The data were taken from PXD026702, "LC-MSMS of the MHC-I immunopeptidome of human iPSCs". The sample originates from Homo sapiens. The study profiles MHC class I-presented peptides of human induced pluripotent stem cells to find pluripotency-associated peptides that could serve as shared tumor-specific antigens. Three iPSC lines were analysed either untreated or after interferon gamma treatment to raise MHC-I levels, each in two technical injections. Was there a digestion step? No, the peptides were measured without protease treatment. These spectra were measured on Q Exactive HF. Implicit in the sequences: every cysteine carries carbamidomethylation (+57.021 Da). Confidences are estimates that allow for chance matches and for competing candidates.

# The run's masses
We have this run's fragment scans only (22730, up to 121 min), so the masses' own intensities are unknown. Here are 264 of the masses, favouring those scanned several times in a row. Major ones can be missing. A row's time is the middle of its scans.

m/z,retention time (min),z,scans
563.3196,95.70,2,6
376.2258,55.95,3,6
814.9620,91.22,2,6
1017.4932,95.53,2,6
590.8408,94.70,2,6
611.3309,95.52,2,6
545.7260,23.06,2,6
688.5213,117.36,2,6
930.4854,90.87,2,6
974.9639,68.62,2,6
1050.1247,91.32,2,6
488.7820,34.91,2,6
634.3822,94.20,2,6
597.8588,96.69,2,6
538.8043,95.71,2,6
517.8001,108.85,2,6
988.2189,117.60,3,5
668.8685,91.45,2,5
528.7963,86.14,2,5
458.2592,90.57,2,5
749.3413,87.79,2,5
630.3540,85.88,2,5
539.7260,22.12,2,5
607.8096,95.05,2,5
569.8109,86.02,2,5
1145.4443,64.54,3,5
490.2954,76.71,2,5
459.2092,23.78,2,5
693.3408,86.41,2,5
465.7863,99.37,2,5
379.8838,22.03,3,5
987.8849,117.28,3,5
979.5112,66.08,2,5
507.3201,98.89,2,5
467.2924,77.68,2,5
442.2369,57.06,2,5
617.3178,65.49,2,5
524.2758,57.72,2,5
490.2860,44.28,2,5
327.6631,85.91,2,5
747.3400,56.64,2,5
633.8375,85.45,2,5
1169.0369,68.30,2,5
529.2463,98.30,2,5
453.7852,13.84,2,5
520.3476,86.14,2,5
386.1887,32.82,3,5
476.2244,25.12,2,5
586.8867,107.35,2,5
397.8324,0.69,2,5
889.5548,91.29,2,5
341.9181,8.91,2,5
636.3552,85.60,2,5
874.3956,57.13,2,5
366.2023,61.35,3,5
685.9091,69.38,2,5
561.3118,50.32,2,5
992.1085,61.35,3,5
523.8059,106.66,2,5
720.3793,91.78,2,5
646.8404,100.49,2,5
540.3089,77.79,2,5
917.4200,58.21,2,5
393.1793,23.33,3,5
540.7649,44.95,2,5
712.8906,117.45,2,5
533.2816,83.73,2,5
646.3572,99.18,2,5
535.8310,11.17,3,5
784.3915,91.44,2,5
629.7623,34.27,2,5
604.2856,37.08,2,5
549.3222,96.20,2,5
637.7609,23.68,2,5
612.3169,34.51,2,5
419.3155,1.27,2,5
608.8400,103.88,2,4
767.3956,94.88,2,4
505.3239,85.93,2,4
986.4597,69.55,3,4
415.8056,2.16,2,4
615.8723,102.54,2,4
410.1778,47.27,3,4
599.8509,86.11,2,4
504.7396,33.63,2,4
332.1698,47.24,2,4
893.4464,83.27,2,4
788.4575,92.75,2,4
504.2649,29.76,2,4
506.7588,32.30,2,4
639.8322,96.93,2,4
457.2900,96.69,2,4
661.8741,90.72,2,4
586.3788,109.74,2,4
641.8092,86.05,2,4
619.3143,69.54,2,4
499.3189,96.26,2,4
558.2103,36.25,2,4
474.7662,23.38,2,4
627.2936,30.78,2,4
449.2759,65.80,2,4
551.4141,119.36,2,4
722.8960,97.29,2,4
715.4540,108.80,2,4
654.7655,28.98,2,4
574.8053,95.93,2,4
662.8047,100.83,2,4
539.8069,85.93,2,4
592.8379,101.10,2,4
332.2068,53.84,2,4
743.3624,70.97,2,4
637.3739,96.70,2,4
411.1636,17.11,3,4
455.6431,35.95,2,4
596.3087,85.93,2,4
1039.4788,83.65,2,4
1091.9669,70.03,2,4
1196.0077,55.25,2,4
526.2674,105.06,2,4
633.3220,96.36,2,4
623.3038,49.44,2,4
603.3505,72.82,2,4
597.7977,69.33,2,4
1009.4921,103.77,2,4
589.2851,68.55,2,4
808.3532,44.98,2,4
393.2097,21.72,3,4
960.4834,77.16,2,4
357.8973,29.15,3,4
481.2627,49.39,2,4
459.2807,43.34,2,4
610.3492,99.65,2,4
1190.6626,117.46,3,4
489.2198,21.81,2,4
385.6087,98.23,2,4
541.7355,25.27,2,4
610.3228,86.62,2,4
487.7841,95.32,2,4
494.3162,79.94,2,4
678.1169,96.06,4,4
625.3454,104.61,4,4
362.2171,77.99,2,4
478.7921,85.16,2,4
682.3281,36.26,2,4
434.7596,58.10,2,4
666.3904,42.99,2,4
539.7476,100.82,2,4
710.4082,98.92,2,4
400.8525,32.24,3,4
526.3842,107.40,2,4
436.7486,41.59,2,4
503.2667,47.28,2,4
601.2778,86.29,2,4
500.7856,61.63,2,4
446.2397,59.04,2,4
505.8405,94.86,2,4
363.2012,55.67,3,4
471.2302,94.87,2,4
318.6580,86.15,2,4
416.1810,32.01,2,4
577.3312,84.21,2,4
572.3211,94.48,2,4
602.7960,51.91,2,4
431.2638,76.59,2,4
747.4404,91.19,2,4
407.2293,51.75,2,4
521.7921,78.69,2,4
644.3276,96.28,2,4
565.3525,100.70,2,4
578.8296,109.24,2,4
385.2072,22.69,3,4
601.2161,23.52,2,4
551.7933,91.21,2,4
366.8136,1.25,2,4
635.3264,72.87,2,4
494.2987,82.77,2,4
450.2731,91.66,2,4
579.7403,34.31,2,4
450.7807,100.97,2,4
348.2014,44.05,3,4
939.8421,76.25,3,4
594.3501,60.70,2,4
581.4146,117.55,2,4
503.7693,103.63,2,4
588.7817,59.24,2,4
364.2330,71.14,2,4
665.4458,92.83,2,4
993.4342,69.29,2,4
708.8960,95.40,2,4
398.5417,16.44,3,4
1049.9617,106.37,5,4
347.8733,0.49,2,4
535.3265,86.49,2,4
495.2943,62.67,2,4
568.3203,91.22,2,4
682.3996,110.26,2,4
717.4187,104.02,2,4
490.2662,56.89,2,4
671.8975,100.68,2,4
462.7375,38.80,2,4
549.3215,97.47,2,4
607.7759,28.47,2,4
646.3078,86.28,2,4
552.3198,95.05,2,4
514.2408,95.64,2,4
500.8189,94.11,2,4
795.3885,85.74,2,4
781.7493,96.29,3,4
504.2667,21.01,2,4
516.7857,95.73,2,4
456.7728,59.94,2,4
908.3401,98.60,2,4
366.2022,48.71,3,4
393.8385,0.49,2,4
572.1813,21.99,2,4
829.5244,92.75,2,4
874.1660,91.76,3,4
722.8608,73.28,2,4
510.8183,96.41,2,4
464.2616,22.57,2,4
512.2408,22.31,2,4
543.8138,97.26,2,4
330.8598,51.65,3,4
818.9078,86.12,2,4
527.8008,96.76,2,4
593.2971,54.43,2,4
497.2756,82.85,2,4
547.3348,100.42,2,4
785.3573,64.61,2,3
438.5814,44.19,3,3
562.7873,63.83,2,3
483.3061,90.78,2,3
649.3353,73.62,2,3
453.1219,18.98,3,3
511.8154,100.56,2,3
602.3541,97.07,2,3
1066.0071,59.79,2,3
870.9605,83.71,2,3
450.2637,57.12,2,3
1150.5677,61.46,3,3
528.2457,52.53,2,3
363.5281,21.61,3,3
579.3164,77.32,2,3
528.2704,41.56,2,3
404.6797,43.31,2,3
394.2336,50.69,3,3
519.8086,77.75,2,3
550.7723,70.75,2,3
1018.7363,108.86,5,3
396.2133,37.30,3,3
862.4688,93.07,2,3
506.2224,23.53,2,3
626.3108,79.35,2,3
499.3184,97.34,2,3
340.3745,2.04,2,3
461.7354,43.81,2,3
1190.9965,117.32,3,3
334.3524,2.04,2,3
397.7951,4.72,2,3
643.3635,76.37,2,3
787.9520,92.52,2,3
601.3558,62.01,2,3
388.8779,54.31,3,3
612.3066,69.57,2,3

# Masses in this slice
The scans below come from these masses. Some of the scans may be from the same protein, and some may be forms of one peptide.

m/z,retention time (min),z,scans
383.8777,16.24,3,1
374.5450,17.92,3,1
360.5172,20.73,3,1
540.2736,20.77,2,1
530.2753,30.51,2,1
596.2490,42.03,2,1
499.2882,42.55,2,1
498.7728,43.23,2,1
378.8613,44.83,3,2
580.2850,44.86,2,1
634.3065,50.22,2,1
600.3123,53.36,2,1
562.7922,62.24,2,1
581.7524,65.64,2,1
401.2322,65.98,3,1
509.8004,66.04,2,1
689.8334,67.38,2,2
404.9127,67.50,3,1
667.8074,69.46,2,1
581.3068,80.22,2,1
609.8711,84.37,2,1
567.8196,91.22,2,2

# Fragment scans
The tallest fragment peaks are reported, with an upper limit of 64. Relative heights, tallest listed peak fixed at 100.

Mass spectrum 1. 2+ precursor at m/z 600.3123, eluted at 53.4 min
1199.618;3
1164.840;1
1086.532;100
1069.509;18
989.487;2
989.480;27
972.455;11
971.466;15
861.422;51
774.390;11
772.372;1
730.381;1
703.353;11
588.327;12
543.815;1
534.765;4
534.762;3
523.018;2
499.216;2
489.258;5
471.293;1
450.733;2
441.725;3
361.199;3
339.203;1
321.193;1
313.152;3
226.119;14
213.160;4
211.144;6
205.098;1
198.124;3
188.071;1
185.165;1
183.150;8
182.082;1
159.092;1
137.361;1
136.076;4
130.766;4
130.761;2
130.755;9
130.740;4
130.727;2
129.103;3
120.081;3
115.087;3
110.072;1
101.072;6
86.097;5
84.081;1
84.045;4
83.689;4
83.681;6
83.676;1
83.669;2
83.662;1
Annotated peaks:
205.098  y1 +W
361.199  y2 +R
489.258  y3 +Q
588.327  y4 +V
703.353  y5 +D
774.390  y6 +A
861.422  y7 +S
989.480  y8 +Q
1086.532  y9 +P
211.144  b2 +LP
339.203  b3 +Q
971.466  y8-H2O
972.455  y8-NH3
1069.509  y9-NH3
534.765  y9-H2O++
321.193  b3-H2O
183.150  a2
1199.618  prec
198.124  internal PQ-CO
226.119  internal PQ
313.152  internal PQS
499.216  internal PQSAD
84.045  immonium Q-NH3
86.097  immonium L/I
101.072  immonium Q
159.092  immonium W
Peptide matches:
1. LPQSADVQRW, probability 99%

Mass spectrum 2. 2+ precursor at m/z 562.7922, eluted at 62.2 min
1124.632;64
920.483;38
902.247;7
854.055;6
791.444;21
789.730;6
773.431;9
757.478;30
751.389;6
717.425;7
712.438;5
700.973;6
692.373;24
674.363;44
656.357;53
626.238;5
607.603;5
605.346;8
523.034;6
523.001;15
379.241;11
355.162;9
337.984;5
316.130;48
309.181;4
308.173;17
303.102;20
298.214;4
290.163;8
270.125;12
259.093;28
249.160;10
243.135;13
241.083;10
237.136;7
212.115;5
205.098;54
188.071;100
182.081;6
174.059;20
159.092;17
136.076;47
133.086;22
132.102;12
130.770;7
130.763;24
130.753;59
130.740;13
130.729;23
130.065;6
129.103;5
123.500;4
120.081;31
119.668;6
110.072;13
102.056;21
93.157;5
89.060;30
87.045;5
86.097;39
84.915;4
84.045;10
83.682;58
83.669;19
Annotated peaks:
205.098  y1 +W
237.136  b2 +HV
308.173  b3 +A
605.346  b6 +PVT
692.373  b7 +S
791.444  b8 +V
920.483  b9 +E
316.130  y2-H2O
290.163  b3-H2O
674.363  b7-H2O
773.431  b8-H2O
84.045  immonium E-H2O
102.056  immonium E
110.072  immonium H
159.092  immonium W
Peptide matches:
1. HVAPVTSVEW, probability 99%

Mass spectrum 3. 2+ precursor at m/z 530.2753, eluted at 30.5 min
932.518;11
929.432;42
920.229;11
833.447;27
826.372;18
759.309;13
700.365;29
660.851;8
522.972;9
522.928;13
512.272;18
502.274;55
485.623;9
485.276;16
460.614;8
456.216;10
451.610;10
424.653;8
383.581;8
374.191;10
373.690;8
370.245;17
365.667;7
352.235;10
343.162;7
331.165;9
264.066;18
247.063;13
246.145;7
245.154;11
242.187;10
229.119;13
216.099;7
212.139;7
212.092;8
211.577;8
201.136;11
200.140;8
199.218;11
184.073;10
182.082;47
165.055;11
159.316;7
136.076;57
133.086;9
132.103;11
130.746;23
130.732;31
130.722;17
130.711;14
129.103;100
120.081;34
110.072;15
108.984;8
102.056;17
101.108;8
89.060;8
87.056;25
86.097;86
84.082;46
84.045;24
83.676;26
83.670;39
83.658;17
Annotated peaks:
132.103  y1 +L
246.145  y2 +N
242.187  b2 +KL
370.245  b3 +Q
485.276  b4 +D
700.365  b6 +SQ
229.119  y2-NH3
343.162  y3-NH3
352.235  b3-H2O
456.216  b8-NH3++
101.108  a1
84.045  immonium Q-NH3
84.082  immonium K-NH3
86.097  immonium L/I
87.056  immonium N
Peptide matches:
1. KLQDSQNNL, probability 99%

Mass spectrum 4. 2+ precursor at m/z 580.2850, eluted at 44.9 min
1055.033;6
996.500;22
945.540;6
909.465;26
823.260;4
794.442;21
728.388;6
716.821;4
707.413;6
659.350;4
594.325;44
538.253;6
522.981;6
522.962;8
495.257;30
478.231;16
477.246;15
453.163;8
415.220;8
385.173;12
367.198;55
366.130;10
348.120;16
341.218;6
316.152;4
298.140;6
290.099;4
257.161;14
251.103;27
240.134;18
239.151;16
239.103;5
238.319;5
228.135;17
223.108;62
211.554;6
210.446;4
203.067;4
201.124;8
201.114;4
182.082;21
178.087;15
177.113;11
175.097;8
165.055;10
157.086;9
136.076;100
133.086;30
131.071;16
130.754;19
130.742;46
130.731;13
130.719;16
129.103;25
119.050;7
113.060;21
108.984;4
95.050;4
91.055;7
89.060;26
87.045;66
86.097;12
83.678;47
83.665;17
Annotated peaks:
182.082  y1 +Y
239.103  y2 +G
367.198  y3 +K
495.257  y4 +Q
594.325  y5 +V
707.413  y6 +L
794.442  y7 +S
909.465  y8 +D
996.500  y9 +S
251.103  b2 +YS
366.130  b3 +D
453.163  b4 +S
477.246  y4-H2O
478.231  y4-NH3
348.120  b3-H2O
223.108  a2
201.124  internal SL
203.067  internal SD
228.135  internal VQ
257.161  internal QK
290.099  internal SDS
298.140  internal DSL-H2O
316.152  internal DSL
341.218  internal LVQ
415.220  internal DSLV
86.097  immonium L/I
136.076  immonium Y
Peptide matches:
1. YSDSLVQKGY, probability 99%

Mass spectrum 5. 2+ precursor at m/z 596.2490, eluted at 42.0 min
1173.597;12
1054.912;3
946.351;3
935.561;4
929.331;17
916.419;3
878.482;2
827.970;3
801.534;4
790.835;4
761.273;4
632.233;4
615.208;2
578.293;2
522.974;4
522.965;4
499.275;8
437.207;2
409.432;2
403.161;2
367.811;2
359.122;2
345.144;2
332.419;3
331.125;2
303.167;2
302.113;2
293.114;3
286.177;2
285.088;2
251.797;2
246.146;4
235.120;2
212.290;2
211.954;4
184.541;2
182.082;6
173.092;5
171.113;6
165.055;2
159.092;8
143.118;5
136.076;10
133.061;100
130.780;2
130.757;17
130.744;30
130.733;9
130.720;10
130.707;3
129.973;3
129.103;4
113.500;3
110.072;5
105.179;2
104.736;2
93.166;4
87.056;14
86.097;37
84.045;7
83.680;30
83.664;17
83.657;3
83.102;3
Annotated peaks:
133.061  y1 +N
246.146  y2 +L
303.167  y3 +G
302.113  b2 +WD
403.161  b3 +T
632.233  b5 +ND
761.273  b6 +E
946.351  b8 +QG
615.208  b5-NH3
929.331  b8-NH3
331.125  internal DTN
359.122  internal NDE
84.045  immonium E-H2O
86.097  immonium L/I
87.056  immonium N
159.092  immonium W
Peptide matches:
1. WDTNDEQGLN, probability 99%

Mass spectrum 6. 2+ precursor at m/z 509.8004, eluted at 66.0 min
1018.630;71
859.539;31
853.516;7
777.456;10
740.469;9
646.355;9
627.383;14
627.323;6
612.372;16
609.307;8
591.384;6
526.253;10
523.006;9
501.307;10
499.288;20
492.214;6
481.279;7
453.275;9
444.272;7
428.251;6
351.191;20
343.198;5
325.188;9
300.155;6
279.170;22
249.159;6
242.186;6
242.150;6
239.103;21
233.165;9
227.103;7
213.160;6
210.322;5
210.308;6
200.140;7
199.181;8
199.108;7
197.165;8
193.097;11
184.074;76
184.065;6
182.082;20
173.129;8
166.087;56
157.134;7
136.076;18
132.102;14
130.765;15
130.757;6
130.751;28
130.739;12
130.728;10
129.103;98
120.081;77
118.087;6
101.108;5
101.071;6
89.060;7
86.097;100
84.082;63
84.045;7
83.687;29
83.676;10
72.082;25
Annotated peaks:
166.087  y1 +F
279.170  y2 +L
777.456  y7
242.150  b3 +GLA
428.251  b5 +SV
499.288  b6 +A
612.372  b7 +L
853.516  b9 +QL
481.279  b6-H2O
72.082  immonium V
84.045  immonium Q-NH3
86.097  immonium L/I
101.071  immonium Q
120.081  immonium F
Peptide matches:
1. GLASVALQLF, probability 99%

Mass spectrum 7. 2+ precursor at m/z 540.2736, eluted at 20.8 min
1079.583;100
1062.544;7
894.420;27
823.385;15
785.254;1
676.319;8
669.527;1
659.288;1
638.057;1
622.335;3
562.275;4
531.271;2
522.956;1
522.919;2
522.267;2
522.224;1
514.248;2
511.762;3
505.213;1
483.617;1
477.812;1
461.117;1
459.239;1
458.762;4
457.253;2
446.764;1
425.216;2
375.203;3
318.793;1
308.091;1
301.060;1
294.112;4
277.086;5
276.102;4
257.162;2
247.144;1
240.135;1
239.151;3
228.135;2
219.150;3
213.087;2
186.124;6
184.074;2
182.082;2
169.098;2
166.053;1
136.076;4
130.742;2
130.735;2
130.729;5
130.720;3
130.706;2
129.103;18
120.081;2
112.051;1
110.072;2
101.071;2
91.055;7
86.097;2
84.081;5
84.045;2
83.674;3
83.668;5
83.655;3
Annotated peaks:
182.082  y1 +Y
425.216  y3 +RS
562.275  y4 +H
676.319  y5 +N
823.385  y6 +F
894.420  y7 +A
511.762  y8++ +K
186.124  b2 +GK
257.162  b3 +A
659.288  y5-NH3
169.098  b2-NH3
239.151  b3-H2O
240.135  b3-NH3
531.271  prec-H2O++
84.081  immonium K-NH3
110.072  immonium H
120.081  immonium F
136.076  immonium Y
Peptide matches:
1. GKAFNHRSY, probability 99%

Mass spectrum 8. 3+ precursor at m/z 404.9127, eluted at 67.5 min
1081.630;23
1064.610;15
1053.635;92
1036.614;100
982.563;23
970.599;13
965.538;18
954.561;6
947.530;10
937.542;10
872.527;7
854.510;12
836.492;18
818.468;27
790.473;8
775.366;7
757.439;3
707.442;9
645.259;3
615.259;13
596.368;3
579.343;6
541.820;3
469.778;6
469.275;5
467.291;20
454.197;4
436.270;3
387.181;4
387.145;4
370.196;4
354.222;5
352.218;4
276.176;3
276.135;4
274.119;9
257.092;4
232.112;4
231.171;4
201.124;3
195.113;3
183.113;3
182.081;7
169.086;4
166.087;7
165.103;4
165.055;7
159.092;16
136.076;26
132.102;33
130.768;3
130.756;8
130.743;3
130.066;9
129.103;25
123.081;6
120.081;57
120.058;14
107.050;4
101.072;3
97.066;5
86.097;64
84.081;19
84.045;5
Annotated peaks:
132.102  y1 +L
231.171  y2 +V
579.343  b4
707.442  b5 +K
354.222  b5++
854.510  b6 +F
982.563  b7 +Q
1081.630  b8 +V
836.492  b6-H2O
965.538  b7-NH3
1064.610  b8-NH3
1053.635  a8
84.045  immonium Q-NH3
84.081  immonium K-NH3
86.097  immonium L/I
101.072  immonium Q
120.081  immonium F
Peptide matches:
1. RKFFKFQVL, probability 99%

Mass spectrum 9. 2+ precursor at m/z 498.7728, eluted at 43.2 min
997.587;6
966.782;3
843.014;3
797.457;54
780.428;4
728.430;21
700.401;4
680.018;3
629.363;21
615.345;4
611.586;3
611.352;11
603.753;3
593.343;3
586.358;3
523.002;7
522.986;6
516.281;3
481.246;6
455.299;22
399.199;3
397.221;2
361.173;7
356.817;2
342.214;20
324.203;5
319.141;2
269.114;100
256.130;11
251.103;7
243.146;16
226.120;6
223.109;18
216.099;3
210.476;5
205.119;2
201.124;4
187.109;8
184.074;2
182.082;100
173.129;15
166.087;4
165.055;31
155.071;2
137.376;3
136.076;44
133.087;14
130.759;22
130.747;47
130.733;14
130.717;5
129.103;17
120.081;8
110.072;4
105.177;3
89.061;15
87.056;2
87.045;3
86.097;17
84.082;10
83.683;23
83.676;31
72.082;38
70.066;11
Annotated peaks:
182.082  y1 +Y
269.114  y2 +S
243.146  b2 +NK
342.214  b3 +V
455.299  b4 +I
629.363  b6 +SS
728.430  b7 +V
251.103  y2-H2O
226.120  b2-NH3
324.203  b3-H2O
611.352  b6-H2O
797.457  b8-H2O
87.056  a1
173.129  internal IS-CO
187.109  internal SV
201.124  internal IS
361.173  internal SSVS
72.082  immonium V
84.082  immonium K-NH3
86.097  immonium L/I
136.076  immonium Y
Peptide matches:
1. NKVISSVSY, probability 99%

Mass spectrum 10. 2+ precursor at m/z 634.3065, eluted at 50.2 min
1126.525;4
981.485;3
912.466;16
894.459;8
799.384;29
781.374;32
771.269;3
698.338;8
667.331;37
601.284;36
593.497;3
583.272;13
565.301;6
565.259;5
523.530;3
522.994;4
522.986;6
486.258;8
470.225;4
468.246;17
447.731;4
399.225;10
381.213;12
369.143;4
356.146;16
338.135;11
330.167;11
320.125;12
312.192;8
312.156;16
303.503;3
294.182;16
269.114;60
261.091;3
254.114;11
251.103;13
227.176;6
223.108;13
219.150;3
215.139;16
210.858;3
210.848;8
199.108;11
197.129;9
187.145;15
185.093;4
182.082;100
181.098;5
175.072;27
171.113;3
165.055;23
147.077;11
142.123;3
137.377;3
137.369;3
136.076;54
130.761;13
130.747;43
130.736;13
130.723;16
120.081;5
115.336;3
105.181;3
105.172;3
Annotated peaks:
182.082  y1 +Y
269.114  y2 +S
356.146  y3 +S
667.331  y6 +PTI
215.139  b2 +LT
330.167  b3 +D
601.284  b6 +PSS
698.338  b7 +P
799.384  b8 +T
912.466  b9 +I
251.103  y2-H2O
338.135  y3-H2O
197.129  b2-H2O
312.156  b3-H2O
583.272  b6-H2O
781.374  b8-H2O
894.459  b9-H2O
981.485  b10-H2O
187.145  a2
147.077  internal SS-CO
171.113  internal PT-CO
175.072  internal SS
181.098  internal PT-H2O
185.093  internal PS
199.108  internal PT
294.182  internal PTI-H2O
312.192  internal PTI
399.225  internal SPTI
470.225  internal PSSPT
486.258  internal PTISS
136.076  immonium Y
Peptide matches:
1. LTDPSSPTISSY, probability 99%

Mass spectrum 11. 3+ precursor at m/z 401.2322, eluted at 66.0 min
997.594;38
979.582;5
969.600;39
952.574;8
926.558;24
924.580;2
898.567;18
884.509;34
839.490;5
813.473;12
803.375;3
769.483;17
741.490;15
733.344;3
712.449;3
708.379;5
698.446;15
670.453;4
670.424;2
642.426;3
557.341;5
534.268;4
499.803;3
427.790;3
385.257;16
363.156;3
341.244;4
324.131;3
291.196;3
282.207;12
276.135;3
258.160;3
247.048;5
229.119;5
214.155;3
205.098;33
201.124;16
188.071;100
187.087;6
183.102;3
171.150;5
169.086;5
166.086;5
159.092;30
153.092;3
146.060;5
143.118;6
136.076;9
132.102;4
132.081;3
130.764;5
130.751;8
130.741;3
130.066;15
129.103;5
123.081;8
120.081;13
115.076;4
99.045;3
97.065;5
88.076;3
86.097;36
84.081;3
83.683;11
Annotated peaks:
205.098  y1 +W
276.135  y2 +A
698.446  b5
813.473  b6 +D
926.558  b7 +L
997.594  b8 +A
187.087  y1-H2O
979.582  b8-H2O
670.453  a5
898.567  a7
969.600  a8
84.081  immonium K-NH3
86.097  immonium L/I
159.092  immonium W
Peptide matches:
1. RKKWVDLAW, probability 99%

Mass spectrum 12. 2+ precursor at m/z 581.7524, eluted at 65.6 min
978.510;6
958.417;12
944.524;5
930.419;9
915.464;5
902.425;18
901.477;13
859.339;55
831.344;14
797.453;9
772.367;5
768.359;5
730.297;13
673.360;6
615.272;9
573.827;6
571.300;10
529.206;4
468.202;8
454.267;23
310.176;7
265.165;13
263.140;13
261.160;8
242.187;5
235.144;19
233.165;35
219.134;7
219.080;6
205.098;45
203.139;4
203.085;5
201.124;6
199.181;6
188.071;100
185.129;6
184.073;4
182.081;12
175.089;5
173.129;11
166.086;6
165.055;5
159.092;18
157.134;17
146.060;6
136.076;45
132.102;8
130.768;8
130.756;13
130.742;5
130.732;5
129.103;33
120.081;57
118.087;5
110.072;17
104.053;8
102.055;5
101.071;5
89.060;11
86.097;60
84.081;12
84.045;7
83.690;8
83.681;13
Annotated peaks:
205.098  y1 +W
203.085  b2 +MA
468.202  b4 +QH
615.272  b5 +F
730.297  b6 +D
859.339  b7 +E
958.417  b8 +V
175.089  a2
831.344  a7
930.419  a8
529.206  internal HFDE
84.045  immonium E-H2O
101.071  immonium Q
102.055  immonium E
104.053  immonium M
110.072  immonium H
120.081  immonium F
159.092  immonium W
Peptide matches:
1. MAQHFDEVW, probability 99%

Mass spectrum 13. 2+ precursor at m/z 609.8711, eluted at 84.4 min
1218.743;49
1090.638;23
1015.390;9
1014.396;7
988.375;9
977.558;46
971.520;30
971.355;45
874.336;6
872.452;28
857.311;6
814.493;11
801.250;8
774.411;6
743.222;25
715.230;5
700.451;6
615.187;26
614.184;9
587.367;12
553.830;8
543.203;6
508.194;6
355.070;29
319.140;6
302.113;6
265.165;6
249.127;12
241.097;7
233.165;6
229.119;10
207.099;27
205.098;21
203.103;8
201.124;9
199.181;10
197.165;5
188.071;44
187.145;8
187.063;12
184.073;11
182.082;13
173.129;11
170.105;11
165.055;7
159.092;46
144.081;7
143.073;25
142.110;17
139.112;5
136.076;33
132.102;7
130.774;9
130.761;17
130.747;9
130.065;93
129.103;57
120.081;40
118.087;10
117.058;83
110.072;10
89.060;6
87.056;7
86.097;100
Annotated peaks:
132.102  y1 +L
587.367  y4 +WIR
700.451  y5 +I
814.493  y6 +N
977.558  y7 +Y
1090.638  y8 +L
1218.743  prec
86.097  immonium L/I
87.056  immonium N
136.076  immonium Y
159.092  immonium W
Peptide matches:
1. KLYNIWIRL, probability 99%

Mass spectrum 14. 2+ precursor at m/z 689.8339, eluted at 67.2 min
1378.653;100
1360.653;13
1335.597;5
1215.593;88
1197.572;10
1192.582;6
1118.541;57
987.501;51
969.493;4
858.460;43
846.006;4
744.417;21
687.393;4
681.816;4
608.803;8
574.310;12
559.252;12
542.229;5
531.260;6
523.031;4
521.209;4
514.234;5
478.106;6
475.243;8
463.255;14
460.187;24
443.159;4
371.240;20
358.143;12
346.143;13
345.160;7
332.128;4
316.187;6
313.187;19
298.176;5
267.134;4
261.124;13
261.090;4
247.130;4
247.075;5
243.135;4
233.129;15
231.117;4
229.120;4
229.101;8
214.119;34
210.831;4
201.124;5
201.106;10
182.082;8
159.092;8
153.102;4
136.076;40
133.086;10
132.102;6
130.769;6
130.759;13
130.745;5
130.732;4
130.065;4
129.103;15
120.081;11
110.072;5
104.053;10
Annotated peaks:
475.243  y3 +RNW
574.310  y4 +V
687.393  y5 +I
744.417  y6 +G
858.460  y7 +N
987.501  y8 +E
1118.541  y9 +M
1215.593  y10 +P
261.124  b2 +YP
521.209  b4 +ME
969.493  y8-H2O
233.129  a2
1378.653  prec
201.106  internal PM-CO
229.101  internal PM
261.090  internal ME
358.143  internal PME
104.053  immonium M
136.076  immonium Y
159.092  immonium W
Peptide matches:
1. YPMENGIVRNW, probability 99%

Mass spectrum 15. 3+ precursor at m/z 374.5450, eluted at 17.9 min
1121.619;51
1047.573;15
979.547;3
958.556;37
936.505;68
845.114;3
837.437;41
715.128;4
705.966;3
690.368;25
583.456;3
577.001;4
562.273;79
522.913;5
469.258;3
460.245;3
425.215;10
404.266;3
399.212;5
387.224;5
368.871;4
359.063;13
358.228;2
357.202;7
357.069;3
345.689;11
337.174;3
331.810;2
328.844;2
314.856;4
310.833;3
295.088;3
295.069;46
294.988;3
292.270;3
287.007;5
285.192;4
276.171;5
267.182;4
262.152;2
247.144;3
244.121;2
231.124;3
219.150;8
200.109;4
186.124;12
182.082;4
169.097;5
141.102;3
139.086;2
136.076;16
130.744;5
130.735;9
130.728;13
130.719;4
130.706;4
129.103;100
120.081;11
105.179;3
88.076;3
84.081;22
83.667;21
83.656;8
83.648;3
Annotated peaks:
182.082  y1 +Y
425.215  y3 +RS
562.273  y4 +H
690.368  y5 +K
345.689  y5++
837.437  y6 +F
936.505  y7 +V
186.124  b2 +GK
285.192  b3 +V
337.174  y5-NH3++
460.245  y7-NH3++
1047.573  y8-NH3
169.097  b2-NH3
267.182  b3-H2O
368.871  prec-NH3+++
1121.619  prec
219.150  internal VF-CO
247.144  internal VF
276.171  internal FK
84.081  immonium K-NH3
120.081  immonium F
136.076  immonium Y
Peptide matches:
1. GKVFKHRSY, probability 99%

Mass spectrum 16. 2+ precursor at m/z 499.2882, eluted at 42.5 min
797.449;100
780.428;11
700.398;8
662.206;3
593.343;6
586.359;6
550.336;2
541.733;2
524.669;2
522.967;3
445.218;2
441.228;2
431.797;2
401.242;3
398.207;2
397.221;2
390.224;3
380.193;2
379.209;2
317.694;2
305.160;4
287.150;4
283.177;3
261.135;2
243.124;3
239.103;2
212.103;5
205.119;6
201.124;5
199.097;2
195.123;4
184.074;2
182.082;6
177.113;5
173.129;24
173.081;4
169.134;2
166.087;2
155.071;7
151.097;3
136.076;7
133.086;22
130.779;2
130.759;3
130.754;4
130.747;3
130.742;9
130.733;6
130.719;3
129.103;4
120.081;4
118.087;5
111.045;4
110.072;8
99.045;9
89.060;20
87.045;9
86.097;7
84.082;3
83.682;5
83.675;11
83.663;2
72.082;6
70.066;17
Annotated peaks:
118.087  y1 +V
205.119  y2 +S
401.242  y4 +PV
586.359  y6 +GK
700.398  y7 +N
797.449  y8 +P
201.124  b2 +SL
780.428  y8-NH3
390.224  y8-H2O++
173.129  a2
212.103  internal PN
283.177  internal GKP
397.221  internal PNGK
593.343  internal PNGKPV
70.066  immonium P
72.082  immonium V
84.082  immonium K-NH3
86.097  immonium L/I
Peptide matches:
1. SLPNGKPVSV, probability 99%

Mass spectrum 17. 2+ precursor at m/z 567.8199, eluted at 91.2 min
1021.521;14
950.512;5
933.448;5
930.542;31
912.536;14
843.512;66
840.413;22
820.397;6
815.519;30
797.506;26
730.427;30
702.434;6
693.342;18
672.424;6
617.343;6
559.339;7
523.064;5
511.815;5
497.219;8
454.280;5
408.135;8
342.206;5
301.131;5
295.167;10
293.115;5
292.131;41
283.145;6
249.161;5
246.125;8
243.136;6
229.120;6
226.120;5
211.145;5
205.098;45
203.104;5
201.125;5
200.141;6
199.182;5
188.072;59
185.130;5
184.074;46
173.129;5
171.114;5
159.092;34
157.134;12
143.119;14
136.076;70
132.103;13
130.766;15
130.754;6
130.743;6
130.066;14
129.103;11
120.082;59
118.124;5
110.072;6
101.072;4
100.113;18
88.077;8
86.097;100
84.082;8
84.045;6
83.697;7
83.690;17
Annotated peaks:
205.098  y1 +W
292.131  y2 +S
950.512  y7
185.130  b2 +AL
617.343  b5 +FRE
730.427  b6 +L
843.512  b7 +I
930.542  b8 +S
912.536  b8-H2O
157.134  a2
702.434  a6
815.519  a7
173.129  internal IS-CO
201.125  internal IS
243.136  internal EL
84.045  immonium E-H2O
86.097  immonium L/I
120.082  immonium F
159.092  immonium W
Peptide matches:
1. ALFRELISW, probability 99%

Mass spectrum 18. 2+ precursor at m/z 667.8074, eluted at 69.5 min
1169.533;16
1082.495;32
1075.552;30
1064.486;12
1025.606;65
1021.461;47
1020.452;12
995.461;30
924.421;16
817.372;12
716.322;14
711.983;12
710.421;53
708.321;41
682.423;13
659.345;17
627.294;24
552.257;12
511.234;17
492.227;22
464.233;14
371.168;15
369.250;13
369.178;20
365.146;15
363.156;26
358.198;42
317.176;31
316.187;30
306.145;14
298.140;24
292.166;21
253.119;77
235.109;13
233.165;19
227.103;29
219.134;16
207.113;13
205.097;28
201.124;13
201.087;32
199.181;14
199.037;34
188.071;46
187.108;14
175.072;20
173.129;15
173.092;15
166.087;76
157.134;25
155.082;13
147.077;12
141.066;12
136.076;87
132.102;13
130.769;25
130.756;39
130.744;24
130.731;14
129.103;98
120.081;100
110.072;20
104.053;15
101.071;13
Annotated peaks:
166.087  y1 +F
253.119  y2 +S
708.321  y7
292.166  b2 +YK
627.294  b5 +MGF
924.421  b8 +PEA
995.461  b9 +A
1082.495  b10 +S
1169.533  b11 +S
235.109  y2-H2O
1064.486  b10-H2O
298.140  internal PEA
369.178  internal PEAA
464.233  internal KMGF
104.053  immonium M
120.081  immonium F
136.076  immonium Y
Peptide matches:
1. YKMGFPEAASSF, probability 99%

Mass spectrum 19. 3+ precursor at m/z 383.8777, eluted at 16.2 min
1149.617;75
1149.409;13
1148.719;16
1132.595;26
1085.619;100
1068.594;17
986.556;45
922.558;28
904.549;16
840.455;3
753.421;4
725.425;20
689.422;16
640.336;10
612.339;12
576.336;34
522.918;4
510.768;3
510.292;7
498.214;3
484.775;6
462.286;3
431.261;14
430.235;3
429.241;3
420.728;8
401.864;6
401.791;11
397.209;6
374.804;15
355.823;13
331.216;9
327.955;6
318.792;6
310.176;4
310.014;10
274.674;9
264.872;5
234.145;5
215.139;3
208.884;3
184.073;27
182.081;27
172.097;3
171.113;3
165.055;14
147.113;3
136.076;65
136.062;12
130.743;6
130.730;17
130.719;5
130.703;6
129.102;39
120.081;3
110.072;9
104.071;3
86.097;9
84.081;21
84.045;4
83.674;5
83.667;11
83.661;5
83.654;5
Annotated peaks:
182.081  y1 +Y
310.176  y2 +K
397.209  y3 +S
510.292  y4 +I
640.336  b5
753.421  b6 +I
840.455  b7 +S
420.728  b7++
484.775  b8++ +K
576.336  b5-CH4SO
689.422  b6-CH4SO
904.549  b8-CH4SO
612.339  a5
725.425  a6
1149.617  prec
84.081  immonium K-NH3
86.097  immonium L/I
110.072  immonium H
136.076  immonium Y
Peptide matches:
1. RKM[Oxidation]AHISKY, probability 95%

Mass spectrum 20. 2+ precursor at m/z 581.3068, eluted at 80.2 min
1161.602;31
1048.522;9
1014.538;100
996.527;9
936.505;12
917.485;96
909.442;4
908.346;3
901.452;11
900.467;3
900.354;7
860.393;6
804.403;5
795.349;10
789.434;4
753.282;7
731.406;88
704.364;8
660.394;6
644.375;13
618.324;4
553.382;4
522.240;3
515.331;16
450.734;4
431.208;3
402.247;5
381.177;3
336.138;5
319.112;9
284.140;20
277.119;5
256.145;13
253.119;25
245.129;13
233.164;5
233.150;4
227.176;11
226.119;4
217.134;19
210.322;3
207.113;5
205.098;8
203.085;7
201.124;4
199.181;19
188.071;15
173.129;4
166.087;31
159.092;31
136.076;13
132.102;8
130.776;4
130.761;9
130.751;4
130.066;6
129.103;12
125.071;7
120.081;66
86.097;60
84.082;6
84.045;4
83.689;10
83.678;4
Annotated peaks:
132.102  y1 +I
402.247  y3 +RN
515.331  y4 +I
644.375  y5 +E
731.406  y6 +S
917.485  y7 +W
1014.538  y8 +P
245.129  b2 +FP
431.208  b3 +W
900.467  y7-NH3
450.734  y7-NH3++
996.527  y8-H2O
217.134  a2
1161.602  prec
256.145  internal PW-CO
284.140  internal PW
84.045  immonium E-H2O
86.097  immonium L/I
120.081  immonium F
159.092  immonium W
Peptide matches:
1. FPWSEIRNI, probability 99%

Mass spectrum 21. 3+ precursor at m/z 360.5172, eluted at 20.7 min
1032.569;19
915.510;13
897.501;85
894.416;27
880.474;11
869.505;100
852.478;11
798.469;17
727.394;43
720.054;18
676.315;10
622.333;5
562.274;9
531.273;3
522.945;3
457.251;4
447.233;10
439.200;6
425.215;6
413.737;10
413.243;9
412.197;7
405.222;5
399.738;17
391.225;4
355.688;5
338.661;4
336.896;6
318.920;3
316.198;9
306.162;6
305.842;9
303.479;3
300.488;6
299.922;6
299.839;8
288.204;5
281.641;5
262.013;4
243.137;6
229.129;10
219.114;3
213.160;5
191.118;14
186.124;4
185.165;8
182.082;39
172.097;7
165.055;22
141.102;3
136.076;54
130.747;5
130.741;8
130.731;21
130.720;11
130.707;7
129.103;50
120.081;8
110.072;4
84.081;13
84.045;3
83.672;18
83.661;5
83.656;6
Same neutral mass as scan 7, at another charge and at about the same time. Shared peaks include scan 7's b2, y1, y3, y4, y5 and y7.
Annotated peaks:
182.082  y1 +Y
425.215  y3 +RS
562.274  y4 +H
281.641  y4++
676.315  y5 +N
338.661  y5++
412.197  y6++ +F
894.416  y7 +A
186.124  b2 +GK
439.200  y7-NH3++
120.081  b3-H2O++
84.081  immonium K-NH3
110.072  immonium H
136.076  immonium Y
Peptide matches:
1. GKAFNHRSY, probability 99%
Further peaks fit a co-eluting peptide: GKRDNRVAY, charge 3, m/z 360.20; its peaks: b4 457.251, y5 622.333, b6 727.394, b8 897.501

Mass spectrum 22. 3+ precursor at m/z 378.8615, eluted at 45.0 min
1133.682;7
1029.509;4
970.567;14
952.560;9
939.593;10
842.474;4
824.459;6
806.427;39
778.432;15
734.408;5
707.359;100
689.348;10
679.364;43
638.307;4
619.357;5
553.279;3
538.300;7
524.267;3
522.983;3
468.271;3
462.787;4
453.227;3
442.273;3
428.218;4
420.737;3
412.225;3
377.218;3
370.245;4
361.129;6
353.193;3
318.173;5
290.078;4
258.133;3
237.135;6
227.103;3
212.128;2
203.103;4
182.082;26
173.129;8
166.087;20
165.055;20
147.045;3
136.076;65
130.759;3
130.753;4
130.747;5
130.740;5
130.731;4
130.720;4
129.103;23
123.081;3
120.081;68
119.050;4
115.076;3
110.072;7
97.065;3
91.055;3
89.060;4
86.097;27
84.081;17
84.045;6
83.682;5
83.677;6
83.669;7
Annotated peaks:
182.082  y1 +Y
428.218  y3 +VF
707.359  b6
806.427  b7 +V
689.348  b6-H2O
679.364  a6
778.432  a7
237.135  internal HV
84.045  immonium Q-NH3
110.072  immonium H
120.081  immonium F
136.076  immonium Y
Peptide matches:
1. TQRSPHVFY, probability 95%

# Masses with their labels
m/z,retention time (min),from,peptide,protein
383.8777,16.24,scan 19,RKM[Oxidation]AHISKY,MSH6
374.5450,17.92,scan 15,GKVFKHRSY,ZNF805 (or a close relative)
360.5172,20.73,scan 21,GKAFNHRSY,ZNF805 (or a close relative)
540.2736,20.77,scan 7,GKAFNHRSY,ZNF805 (or a close relative)
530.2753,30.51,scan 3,KLQDSQNNL,GCC2
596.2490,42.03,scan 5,WDTNDEQGLN,YLPM1
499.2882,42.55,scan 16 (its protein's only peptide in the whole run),SLPNGKPVSV,RAB38 (rests on one peptide)
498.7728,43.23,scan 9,NKVISSVSY,USP9X (or a close relative)
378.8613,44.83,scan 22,TQRSPHVFY,USP9X
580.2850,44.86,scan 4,YSDSLVQKGY,MSH6
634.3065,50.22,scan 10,LTDPSSPTISSY,SKA3
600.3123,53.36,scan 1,LPQSADVQRW,NES
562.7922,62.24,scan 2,HVAPVTSVEW,GRWD1
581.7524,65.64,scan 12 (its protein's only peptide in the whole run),MAQHFDEVW,RECQL (rests on one peptide)
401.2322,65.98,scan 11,RKKWVDLAW,FADS1
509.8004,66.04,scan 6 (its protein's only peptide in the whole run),GLASVALQLF,XKR8 (rests on one peptide)
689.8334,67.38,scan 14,YPMENGIVRNW,ACTR2
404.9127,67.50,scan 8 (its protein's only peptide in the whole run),RKFFKFQVL,TRAPPC13 (rests on one peptide)
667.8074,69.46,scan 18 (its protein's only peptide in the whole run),YKMGFPEAASSF,SCP2 (rests on one peptide)
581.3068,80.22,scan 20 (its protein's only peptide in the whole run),FPWSEIRNI,MSN (or a close relative) (rests on one peptide)
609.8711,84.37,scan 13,KLYNIWIRL,POLR1A
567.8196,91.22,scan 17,ALFRELISW,TAP1

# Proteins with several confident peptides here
- Scans 4 and 19: 2 peptides of DNA mismatch repair protein Msh6 (MSH6, P52701). These scans cover residues 469-478 and 497-505 of its 1360 residues.
- Scans 7, 15 and 21: 2 peptides of Zinc finger protein 805 (ZNF805, Q5CZA5). These scans cover residues 349-357 and 405-413 of its 627 residues. Each could also come from a close relative.
- Scans 9 and 22: 2 peptides of Ubiquitin carboxyl-terminal hydrolase 9X (USP9X, Q93008). These scans cover residues 359-367 and 590-598 of its 2554 residues. 1 of the peptides could also come from a close relative.